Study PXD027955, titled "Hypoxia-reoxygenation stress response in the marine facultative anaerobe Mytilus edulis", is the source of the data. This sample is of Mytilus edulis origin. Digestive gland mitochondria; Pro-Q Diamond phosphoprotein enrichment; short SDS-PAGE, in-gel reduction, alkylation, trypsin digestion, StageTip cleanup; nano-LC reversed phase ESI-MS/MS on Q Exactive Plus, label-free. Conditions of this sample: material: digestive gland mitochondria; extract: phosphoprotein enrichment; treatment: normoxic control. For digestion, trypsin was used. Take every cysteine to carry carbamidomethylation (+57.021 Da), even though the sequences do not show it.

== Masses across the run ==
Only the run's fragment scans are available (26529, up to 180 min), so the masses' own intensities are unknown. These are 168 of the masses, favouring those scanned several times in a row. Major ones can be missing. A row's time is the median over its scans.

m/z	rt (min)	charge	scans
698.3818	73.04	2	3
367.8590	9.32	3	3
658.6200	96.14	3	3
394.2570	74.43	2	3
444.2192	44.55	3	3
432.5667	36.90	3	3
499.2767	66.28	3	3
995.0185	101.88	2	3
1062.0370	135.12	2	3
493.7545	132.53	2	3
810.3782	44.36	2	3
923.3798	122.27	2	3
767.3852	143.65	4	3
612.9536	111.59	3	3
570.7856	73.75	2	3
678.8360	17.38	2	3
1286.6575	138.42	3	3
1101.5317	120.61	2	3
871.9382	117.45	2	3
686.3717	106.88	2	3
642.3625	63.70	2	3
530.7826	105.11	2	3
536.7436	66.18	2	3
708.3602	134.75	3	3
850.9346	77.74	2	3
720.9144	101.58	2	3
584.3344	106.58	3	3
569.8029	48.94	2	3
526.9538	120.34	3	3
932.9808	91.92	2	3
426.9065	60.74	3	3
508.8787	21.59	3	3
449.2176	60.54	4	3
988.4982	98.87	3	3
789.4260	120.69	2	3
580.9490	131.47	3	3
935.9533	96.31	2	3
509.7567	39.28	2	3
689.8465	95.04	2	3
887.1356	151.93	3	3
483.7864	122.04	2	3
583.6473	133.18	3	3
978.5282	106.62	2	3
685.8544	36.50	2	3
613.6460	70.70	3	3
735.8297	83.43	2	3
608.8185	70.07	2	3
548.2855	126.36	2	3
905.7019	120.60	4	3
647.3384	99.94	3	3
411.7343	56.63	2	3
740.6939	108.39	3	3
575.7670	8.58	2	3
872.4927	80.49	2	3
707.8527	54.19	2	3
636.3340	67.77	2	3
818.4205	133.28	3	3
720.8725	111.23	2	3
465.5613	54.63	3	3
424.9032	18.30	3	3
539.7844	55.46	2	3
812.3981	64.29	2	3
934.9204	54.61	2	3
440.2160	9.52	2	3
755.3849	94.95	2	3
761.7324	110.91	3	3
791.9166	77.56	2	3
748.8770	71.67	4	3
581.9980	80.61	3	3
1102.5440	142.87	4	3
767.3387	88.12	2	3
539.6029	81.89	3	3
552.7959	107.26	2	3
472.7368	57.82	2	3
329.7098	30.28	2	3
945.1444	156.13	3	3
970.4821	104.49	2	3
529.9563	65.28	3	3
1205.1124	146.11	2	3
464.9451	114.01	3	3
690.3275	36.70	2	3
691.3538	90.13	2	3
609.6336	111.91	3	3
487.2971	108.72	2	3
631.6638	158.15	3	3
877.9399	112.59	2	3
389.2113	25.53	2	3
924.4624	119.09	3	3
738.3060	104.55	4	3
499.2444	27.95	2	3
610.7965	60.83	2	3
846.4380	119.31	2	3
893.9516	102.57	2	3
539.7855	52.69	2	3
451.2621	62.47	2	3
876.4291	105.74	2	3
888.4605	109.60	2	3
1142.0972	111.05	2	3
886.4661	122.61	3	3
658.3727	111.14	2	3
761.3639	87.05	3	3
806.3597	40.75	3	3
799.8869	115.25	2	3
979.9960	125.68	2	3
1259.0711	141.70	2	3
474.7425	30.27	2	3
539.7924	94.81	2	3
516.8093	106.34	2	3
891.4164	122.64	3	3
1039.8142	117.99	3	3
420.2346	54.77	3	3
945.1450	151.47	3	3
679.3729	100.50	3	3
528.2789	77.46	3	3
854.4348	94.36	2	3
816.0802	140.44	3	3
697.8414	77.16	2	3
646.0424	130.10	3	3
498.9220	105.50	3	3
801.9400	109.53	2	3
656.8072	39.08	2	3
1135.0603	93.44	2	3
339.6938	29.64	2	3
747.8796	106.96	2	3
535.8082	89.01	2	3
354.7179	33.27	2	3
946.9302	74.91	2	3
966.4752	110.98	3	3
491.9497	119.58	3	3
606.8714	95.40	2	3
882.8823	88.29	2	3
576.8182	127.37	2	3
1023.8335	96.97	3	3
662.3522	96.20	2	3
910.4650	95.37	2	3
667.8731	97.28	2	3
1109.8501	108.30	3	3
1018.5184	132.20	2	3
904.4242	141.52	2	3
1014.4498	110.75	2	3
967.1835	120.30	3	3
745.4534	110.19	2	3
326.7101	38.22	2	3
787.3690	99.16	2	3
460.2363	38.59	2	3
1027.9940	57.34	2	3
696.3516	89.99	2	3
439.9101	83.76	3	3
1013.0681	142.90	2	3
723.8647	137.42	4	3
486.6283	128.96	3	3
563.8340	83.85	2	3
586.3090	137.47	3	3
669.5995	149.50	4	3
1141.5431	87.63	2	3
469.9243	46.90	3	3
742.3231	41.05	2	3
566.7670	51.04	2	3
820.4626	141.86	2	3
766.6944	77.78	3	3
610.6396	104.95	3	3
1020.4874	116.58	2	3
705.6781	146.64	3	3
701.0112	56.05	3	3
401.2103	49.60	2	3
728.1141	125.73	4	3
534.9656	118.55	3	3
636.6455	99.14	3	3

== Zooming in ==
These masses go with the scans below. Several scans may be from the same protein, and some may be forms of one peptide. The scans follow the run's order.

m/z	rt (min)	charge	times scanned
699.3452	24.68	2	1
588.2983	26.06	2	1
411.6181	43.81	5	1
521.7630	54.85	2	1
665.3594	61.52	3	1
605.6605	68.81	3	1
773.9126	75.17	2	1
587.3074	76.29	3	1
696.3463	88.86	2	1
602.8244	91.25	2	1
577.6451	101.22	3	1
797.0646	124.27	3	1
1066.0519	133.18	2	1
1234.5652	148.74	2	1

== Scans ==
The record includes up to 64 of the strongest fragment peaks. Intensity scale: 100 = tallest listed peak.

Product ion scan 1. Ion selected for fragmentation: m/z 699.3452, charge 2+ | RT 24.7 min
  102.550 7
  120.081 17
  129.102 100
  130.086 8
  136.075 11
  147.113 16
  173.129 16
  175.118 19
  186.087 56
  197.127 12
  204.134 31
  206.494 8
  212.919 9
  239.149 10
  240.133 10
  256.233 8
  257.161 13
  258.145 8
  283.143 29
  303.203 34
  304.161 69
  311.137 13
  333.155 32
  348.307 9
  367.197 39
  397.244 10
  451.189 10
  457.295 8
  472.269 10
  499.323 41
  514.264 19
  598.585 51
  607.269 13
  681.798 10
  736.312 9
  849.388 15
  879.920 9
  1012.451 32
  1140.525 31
Interpretation: KQQYLESTDER via the M+1 peak (0.99)
Source protein: PEX11C (MEDL_8084, A0A8S3QC93)
Peak identities: 175.118 -> y1 | 304.161 -> y2 | 607.269 -> y5 | 736.312 -> y6 | 849.388 -> y7 | 1012.451 -> y8 | 1140.525 -> y9 | 257.161 -> b2 | 239.149 -> b2-H2O | 240.133 -> b2-NH3 | 136.075 -> Imm-Y

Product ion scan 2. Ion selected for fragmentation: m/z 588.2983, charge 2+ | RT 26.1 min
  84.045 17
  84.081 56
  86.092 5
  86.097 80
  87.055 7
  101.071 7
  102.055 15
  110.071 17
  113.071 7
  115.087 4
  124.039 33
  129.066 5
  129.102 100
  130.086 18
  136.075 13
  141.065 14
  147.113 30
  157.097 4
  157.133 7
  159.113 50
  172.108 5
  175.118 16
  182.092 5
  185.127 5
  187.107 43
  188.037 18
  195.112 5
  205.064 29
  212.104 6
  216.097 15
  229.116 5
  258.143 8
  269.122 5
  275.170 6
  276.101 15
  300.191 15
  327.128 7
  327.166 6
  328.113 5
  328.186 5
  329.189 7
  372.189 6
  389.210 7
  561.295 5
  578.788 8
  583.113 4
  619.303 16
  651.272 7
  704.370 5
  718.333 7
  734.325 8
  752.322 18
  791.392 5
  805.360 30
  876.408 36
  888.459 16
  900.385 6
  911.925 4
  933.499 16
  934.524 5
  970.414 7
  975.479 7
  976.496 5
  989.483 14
Interpretation: SVIAADTENQK (0.99)
Source protein: CRY (MEDL_15451, A0A8S3QWM9)
Peak identities: 147.113 -> y1 | 275.170 -> y2 | 389.210 -> y3 | 619.303 -> y5 | 734.325 -> y6 | 805.360 -> y7 | 876.408 -> y8 | 989.483 -> y9 | 187.107 -> b2 | 300.191 -> b3 | 129.102 -> y1-H2O | 130.086 -> y1-NH3 | 258.143 -> y2-NH3 | 372.189 -> y3-NH3 | 159.113 -> a2 | 84.045 -> Imm-E-H2O | 84.081 -> Imm-K-NH3 | 86.097 -> Imm-L/I | 87.055 -> Imm-N | 101.071 -> Imm-Q | 102.055 -> Imm-E

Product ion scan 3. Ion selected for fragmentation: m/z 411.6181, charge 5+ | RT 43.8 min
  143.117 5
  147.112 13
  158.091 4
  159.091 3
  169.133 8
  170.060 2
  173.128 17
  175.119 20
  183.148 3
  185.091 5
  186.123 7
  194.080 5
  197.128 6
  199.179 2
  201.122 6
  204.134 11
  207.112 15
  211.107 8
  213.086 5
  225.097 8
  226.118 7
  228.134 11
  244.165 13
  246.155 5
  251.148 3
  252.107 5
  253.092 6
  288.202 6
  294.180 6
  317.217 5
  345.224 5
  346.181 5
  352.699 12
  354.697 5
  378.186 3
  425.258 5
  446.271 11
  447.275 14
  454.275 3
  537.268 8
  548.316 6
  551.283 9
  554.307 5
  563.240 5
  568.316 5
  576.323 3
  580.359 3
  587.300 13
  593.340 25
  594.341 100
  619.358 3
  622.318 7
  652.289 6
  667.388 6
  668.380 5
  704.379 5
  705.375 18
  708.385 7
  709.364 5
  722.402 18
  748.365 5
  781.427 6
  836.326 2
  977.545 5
Interpretation: LPDHSHFDKPVNVNHLGK (0.90)
Source protein: Neural-cadherin (MEDL_43753, A0A8S3TQ54)
Peak identities: 147.112 -> y1 | 204.134 -> y2 | 317.217 -> y3 | 454.275 -> y4 | 568.316 -> y5 | 667.388 -> y6 | 781.427 -> y7 | 977.545 -> y9 | 186.123 -> y2-H2O | 183.148 -> a2

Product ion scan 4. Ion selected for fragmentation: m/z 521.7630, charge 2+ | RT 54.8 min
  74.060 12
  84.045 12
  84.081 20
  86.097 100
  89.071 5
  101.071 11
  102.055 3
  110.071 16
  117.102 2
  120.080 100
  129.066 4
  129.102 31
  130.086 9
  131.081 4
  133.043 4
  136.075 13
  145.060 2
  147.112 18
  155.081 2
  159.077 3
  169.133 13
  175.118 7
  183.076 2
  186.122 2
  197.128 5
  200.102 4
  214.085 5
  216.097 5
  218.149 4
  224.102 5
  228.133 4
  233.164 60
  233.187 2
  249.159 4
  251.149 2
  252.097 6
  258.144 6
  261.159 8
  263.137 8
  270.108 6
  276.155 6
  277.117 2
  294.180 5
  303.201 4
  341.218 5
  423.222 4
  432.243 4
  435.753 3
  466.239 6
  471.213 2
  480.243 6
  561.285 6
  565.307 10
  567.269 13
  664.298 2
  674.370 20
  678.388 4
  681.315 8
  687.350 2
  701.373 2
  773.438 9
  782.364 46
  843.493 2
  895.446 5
Interpretation: FITNSGFEK (0.99)
Source protein: Uncharacterized protein (MEDL_7805, A0A8S3QAL6)
Peak identities: 147.112 -> y1 | 276.155 -> y2 | 423.222 -> y3 | 480.243 -> y4 | 567.269 -> y5 | 681.315 -> y6 | 782.364 -> y7 | 895.446 -> y8 | 261.159 -> b2 | 129.102 -> y1-H2O | 130.086 -> y1-NH3 | 258.144 -> y2-H2O | 664.298 -> y6-NH3 | 233.164 -> a2 | 145.060 -> SG internal | 216.097 -> TN internal | 277.117 -> FE internal | 74.060 -> Imm-T | 84.045 -> Imm-E-H2O | 84.081 -> Imm-K-NH3 | 86.097 -> Imm-L/I | 102.055 -> Imm-E | 120.080 -> Imm-F

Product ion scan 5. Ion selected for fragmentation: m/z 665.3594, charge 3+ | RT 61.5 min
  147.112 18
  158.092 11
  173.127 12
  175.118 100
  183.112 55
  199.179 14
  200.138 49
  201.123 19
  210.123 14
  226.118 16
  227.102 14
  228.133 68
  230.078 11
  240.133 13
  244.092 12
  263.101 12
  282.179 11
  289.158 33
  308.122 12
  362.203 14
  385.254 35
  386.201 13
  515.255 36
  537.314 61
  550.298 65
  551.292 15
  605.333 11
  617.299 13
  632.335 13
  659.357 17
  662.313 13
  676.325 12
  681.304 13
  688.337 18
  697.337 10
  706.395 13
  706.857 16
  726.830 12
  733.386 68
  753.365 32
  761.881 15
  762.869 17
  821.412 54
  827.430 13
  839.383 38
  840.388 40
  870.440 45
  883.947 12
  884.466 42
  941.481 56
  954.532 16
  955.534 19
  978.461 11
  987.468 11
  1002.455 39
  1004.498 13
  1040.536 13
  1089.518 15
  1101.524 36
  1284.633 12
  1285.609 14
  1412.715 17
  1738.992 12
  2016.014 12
Interpretation: QVIIQKDEVAHTLTENR (0.99)
Source protein: non-specific serine/threonine protein kinase (MEDL_25752, A0A8S3S4F5)
Peak identities: 175.118 -> y1 | 289.158 -> y2 | 632.335 -> y5 | 733.386 -> y6 | 870.440 -> y7 | 941.481 -> y8 | 1040.536 -> y9 | 1284.633 -> y11 | 1412.715 -> y12 | 706.857 -> y12^2 | 827.430 -> y14^2 | 228.133 -> b2 | 954.532 -> b8 | 158.092 -> y1-NH3 | 761.881 -> y13-H2O^2 | 210.123 -> b2-H2O | 200.138 -> a2 | 659.357 -> p-H2O^3 | 955.534 -> b8 13C

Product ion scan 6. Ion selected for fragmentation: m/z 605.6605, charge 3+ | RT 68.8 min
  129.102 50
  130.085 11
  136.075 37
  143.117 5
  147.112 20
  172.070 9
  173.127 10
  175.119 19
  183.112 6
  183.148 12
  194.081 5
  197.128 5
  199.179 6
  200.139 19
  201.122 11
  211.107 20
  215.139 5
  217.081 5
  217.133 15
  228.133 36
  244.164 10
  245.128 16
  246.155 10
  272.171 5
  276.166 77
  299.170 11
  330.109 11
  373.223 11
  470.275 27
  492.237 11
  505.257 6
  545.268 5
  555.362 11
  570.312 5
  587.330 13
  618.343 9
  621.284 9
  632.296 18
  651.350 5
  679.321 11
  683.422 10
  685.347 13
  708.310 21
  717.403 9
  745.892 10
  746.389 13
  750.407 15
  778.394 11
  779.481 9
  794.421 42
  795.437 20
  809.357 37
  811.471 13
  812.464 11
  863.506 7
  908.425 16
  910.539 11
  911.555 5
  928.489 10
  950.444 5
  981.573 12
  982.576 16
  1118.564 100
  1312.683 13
Interpretation: VQPPFKPLVTSETDTR (0.99)
Source protein: non-specific serine/threonine protein kinase (MEDL_25752, A0A8S3S4F5)
Peak identities: 175.119 -> y1 | 276.166 -> y2 | 492.237 -> y4 | 621.284 -> y5 | 708.310 -> y6 | 809.357 -> y7 | 908.425 -> y8 | 1118.564 -> y10 | 745.892 -> y13^2 | 794.421 -> y14^2 | 228.133 -> b2 | 211.107 -> b2-NH3 | 200.139 -> a2 | 173.127 -> VT-CO internal | 183.112 -> VT-H2O internal | 201.122 -> VT internal | 217.081 -> SE internal | 217.133 -> PF-CO internal | 245.128 -> PF internal | 373.223 -> PFK internal | 470.275 -> PPFK internal | 746.389 -> y13^2 13C

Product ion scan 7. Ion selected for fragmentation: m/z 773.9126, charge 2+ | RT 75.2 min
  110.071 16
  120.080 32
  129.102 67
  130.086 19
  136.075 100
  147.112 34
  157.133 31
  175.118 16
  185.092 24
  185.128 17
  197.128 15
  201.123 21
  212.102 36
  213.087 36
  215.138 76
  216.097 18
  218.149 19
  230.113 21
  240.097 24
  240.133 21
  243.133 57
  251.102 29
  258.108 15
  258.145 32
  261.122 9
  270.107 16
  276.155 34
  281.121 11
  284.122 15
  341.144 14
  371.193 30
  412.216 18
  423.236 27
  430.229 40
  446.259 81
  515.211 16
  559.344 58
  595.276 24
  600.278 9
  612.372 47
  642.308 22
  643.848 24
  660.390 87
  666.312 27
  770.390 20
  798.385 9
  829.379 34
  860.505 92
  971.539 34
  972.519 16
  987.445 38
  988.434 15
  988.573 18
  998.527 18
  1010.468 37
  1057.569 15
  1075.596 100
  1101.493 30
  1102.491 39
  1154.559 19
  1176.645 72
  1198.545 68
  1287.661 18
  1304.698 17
Interpretation: not identified

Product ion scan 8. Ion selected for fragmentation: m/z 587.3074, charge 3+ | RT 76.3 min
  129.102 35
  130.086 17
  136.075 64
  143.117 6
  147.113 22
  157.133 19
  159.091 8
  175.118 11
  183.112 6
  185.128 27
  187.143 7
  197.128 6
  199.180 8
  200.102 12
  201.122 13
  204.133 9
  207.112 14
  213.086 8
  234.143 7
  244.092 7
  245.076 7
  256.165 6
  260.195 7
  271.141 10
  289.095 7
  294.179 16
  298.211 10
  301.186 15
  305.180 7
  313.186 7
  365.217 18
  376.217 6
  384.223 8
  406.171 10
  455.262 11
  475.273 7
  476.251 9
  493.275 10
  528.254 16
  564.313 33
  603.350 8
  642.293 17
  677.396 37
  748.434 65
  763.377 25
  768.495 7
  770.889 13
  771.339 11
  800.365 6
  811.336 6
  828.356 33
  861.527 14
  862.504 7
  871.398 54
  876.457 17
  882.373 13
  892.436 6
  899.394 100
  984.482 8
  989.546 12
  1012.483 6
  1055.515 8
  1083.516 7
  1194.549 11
Interpretation: NRQENEGAIALAQAFK (0.99)
Source protein: RANGAP1 (MEDL_33489, A0A8S3SIB2)
Peak identities: 147.113 -> y1 | 294.179 -> y2 | 365.217 -> y3 | 183.112 -> y3^2 | 493.275 -> y4 | 564.313 -> y5 | 677.396 -> y6 | 748.434 -> y7 | 528.254 -> b4 | 642.293 -> b5 | 771.339 -> b6 | 828.356 -> b7 | 899.394 -> b8 | 1012.483 -> b9 | 1083.516 -> b10 | 129.102 -> y1-H2O | 130.086 -> y1-NH3 | 476.251 -> y4-NH3 | 811.336 -> b7-NH3 | 406.171 -> b7-NH3^2 | 882.373 -> b8-NH3 | 800.365 -> a7 | 871.398 -> a8 | 984.482 -> a9 | 1055.515 -> a10 | 157.133 -> AI-CO internal | 185.128 -> AI internal | 200.102 -> AQ internal | 244.092 -> EN internal | 256.165 -> AIA internal | 271.141 -> AQA internal | 298.211 -> IAL internal | 313.186 -> LAQ internal | 384.223 -> ALAQ internal

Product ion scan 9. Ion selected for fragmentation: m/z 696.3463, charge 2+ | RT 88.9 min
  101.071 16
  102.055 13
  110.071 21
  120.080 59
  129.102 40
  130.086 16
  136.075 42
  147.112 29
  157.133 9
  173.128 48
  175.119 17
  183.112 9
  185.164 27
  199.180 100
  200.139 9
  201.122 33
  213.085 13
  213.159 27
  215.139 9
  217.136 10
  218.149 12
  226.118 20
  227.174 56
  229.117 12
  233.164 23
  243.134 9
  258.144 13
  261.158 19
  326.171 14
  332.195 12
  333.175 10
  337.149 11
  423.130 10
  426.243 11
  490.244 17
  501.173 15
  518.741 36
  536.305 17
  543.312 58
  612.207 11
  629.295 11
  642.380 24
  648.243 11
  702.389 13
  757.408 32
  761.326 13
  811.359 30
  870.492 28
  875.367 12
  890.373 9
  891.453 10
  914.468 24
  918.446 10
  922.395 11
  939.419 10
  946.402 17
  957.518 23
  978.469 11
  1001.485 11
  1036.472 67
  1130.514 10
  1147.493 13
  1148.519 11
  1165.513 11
Interpretation: FLALAMDNGEGPR via the M+1 peak (0.75)
Source protein: Neural-cadherin (MEDL_43753, A0A8S3TQ54), if the peptide is right
Peak identities: 175.119 -> y1 | 629.295 -> y6 | 875.367 -> y8 | 946.402 -> y9 | 1130.514 -> y11 | 261.158 -> b2 | 332.195 -> b3 | 233.164 -> a2 | 102.055 -> Imm-E | 120.080 -> Imm-F

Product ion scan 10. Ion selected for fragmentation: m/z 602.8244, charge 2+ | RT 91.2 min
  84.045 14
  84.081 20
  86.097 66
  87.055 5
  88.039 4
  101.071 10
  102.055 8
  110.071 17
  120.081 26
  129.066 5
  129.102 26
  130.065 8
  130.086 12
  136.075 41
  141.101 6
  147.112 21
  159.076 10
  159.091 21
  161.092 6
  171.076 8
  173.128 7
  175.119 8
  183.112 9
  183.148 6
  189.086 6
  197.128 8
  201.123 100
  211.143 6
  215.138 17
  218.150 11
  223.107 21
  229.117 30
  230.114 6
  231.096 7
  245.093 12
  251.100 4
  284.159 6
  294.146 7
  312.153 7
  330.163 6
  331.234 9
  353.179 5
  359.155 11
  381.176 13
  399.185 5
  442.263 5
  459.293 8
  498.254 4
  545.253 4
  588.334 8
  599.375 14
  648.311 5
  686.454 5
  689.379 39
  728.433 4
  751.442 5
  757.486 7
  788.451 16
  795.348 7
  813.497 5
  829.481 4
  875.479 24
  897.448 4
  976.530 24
Interpretation: DLTSVTEQLAK (0.99)
Source protein: RANGAP1 (MEDL_33489, A0A8S3SIB2)
Peak identities: 147.112 -> y1 | 218.150 -> y2 | 331.234 -> y3 | 459.293 -> y4 | 588.334 -> y5 | 689.379 -> y6 | 788.451 -> y7 | 875.479 -> y8 | 976.530 -> y9 | 229.117 -> b2 | 330.163 -> b3 | 129.102 -> y1-H2O | 130.086 -> y1-NH3 | 442.263 -> y4-NH3 | 312.153 -> b3-H2O | 399.185 -> b4-H2O | 498.254 -> b5-H2O | 88.039 -> a1 | 201.123 -> a2 | 161.092 -> TS-CO internal | 171.076 -> TS-H2O internal | 189.086 -> TS internal | 197.128 -> LT-H2O internal | 215.138 -> LT internal | 231.096 -> TE internal | 359.155 -> TEQ internal | 84.045 -> Imm-E-H2O | 84.081 -> Imm-K-NH3 | 86.097 -> Imm-L/I | 101.071 -> Imm-Q | 102.055 -> Imm-E

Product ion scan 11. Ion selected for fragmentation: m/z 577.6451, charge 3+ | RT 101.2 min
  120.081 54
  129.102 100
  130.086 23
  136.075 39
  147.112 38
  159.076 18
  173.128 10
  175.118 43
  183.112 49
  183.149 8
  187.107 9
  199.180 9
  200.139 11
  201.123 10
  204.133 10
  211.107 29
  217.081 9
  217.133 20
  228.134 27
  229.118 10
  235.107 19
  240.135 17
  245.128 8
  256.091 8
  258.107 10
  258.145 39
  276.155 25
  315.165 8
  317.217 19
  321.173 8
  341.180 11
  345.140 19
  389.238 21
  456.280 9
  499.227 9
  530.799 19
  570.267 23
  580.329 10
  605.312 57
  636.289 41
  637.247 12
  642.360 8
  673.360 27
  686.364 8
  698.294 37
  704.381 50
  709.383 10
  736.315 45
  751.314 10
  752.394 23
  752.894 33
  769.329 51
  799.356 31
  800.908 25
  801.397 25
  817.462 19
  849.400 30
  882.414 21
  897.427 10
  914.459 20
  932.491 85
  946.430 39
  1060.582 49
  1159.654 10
Interpretation: LNSAADVKDIVSEIEK (0.99)
Source protein: RANGAP1 (MEDL_33489, A0A8S3SIB2)
Peak identities: 147.112 -> y1 | 276.155 -> y2 | 389.238 -> y3 | 605.312 -> y5 | 704.381 -> y6 | 817.462 -> y7 | 932.491 -> y8 | 1060.582 -> y9 | 530.799 -> y9^2 | 1159.654 -> y10 | 580.329 -> y10^2 | 673.360 -> y12^2 | 752.394 -> y14^2 | 228.134 -> b2 | 315.165 -> b3 | 914.459 -> b9 | 129.102 -> y1-H2O | 130.086 -> y1-NH3 | 258.145 -> y2-H2O | 686.364 -> y6-H2O | 800.908 -> y15-NH3^2 | 211.107 -> b2-NH3 | 897.427 -> b9-NH3 | 200.139 -> a2 | 159.076 -> SA internal | 187.107 -> VS internal | 201.123 -> DI-CO internal | 217.081 -> SE internal | 229.118 -> DI internal | 258.107 -> AAD internal | 345.140 -> SAAD internal | 456.280 -> VKDI internal | 752.894 -> y14^2 13C

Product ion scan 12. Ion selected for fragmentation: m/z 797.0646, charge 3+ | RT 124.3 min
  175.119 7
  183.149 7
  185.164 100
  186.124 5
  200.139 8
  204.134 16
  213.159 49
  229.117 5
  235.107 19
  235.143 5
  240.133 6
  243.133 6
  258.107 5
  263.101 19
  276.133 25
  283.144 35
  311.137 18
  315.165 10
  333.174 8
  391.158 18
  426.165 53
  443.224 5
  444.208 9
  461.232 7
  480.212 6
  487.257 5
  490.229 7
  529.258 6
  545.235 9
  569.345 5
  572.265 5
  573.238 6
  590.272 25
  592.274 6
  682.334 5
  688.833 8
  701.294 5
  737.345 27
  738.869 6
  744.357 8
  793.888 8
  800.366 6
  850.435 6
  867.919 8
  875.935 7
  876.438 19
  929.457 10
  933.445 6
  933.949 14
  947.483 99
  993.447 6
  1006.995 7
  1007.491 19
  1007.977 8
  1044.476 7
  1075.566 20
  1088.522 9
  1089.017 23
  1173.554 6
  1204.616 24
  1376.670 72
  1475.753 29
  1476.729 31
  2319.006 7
Interpretation: unidentified
Part of the spectrum fits: IVYFDFQVGDEKPLFEQEGK, 3+, precursor 796.73. Ions: 204.134 -> y2 | 213.159 -> b2 | 333.174 -> y3 | 461.232 -> y4 | 737.345 -> y6 | 850.435 -> y7 | 947.483 -> y8 | 1204.616 -> y10 | 1376.670 -> y12

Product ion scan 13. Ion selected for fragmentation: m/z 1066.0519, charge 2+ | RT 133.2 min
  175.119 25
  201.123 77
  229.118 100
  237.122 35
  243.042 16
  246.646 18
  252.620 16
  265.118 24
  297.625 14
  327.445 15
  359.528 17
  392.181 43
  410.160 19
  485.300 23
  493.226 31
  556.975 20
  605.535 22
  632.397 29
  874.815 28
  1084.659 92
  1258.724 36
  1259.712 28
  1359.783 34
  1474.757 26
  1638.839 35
Interpretation: DIYTYDTSSPELLTLTAVK via the M+1 peak (0.90)
Source protein: Nodal modulator 3,Nodal modulator 1,Nodal modulator 2 (MEDL_1484, A0A8S3PQE1)
Peak identities: 632.397 -> y6 | 1084.659 -> y10 | 1258.724 -> y12 | 1359.783 -> y13 | 229.118 -> b2 | 392.181 -> b3 | 493.226 -> b4 | 485.300 -> y9-H2O^2 | 201.123 -> a2 | 237.122 -> YT-CO internal | 265.118 -> YT internal

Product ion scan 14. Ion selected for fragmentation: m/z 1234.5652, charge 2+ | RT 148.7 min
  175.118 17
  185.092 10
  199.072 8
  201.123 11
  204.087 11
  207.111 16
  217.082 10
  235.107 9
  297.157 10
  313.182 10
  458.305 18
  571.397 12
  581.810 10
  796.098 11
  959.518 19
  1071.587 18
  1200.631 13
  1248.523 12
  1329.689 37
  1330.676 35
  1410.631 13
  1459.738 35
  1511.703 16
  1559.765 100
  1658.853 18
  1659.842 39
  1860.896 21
Interpretation: SFEDESDVTEEEIEEELGIIR (0.99)
Source protein: Signal recognition particle subunit SRP72 (MEDL_68478, A0A8S3VH05)
Peak identities: 175.118 -> y1 | 458.305 -> y4 | 571.397 -> y5 | 1071.587 -> y9 | 1200.631 -> y10 | 1329.689 -> y11 | 1559.765 -> y13 | 1658.853 -> y14 | 1860.896 -> y16 | 235.107 -> b2 | 207.111 -> a2 | 199.072 -> ES-H2O internal | 201.123 -> VT internal | 217.082 -> ES internal

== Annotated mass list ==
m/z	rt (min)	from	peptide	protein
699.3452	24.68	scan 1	KQQYLESTDER via the M+1 peak	PEX11C (A0A8S3QC93)
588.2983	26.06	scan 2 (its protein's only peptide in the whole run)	SVIAADTENQK	CRY (A0A8S3QWM9) (rests on one peptide)
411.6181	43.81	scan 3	LPDHSHFDKPVNVNHLGK	Neural-cadherin (A0A8S3TQ54)
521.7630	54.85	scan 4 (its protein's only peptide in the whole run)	FITNSGFEK	Uncharacterized protein (A0A8S3QAL6) (rests on one peptide)
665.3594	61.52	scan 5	QVIIQKDEVAHTLTENR	non-specific serine/threonine protein kinase (A0A8S3S4F5)
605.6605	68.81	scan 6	VQPPFKPLVTSETDTR	non-specific serine/threonine protein kinase (A0A8S3S4F5)
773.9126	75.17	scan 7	unlabelled	-
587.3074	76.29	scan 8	NRQENEGAIALAQAFK	RANGAP1 (A0A8S3SIB2)
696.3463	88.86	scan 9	FLALAMDNGEGPR via the M+1 peak (uncertain)	Neural-cadherin (A0A8S3TQ54), if the peptide is right
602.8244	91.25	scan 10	DLTSVTEQLAK	RANGAP1 (A0A8S3SIB2)
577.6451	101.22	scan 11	LNSAADVKDIVSEIEK	RANGAP1 (A0A8S3SIB2)
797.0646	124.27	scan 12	unlabelled	-
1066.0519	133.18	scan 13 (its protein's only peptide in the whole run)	DIYTYDTSSPELLTLTAVK via the M+1 peak	Nodal modulator 3,Nodal modulator 1,Nodal modulator 2 (A0A8S3PQE1) (rests on one peptide)
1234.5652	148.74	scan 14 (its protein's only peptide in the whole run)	SFEDESDVTEEEIEEELGIIR	Signal recognition particle subunit SRP72 (A0A8S3VH05) (rests on one peptide)

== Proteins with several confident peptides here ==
- Scans 5 and 6: 2 peptides of non-specific serine/threonine protein kinase (MEDL_25752, A0A8S3S4F5). These scans cover residues 155-171 and 391-406 of its 472 residues.
- Scans 8, 10 and 11: 3 peptides of RANGAP1 (MEDL_33489, A0A8S3SIB2). These scans cover residues 39-49, 67-82 and 230-245 of its 276 residues.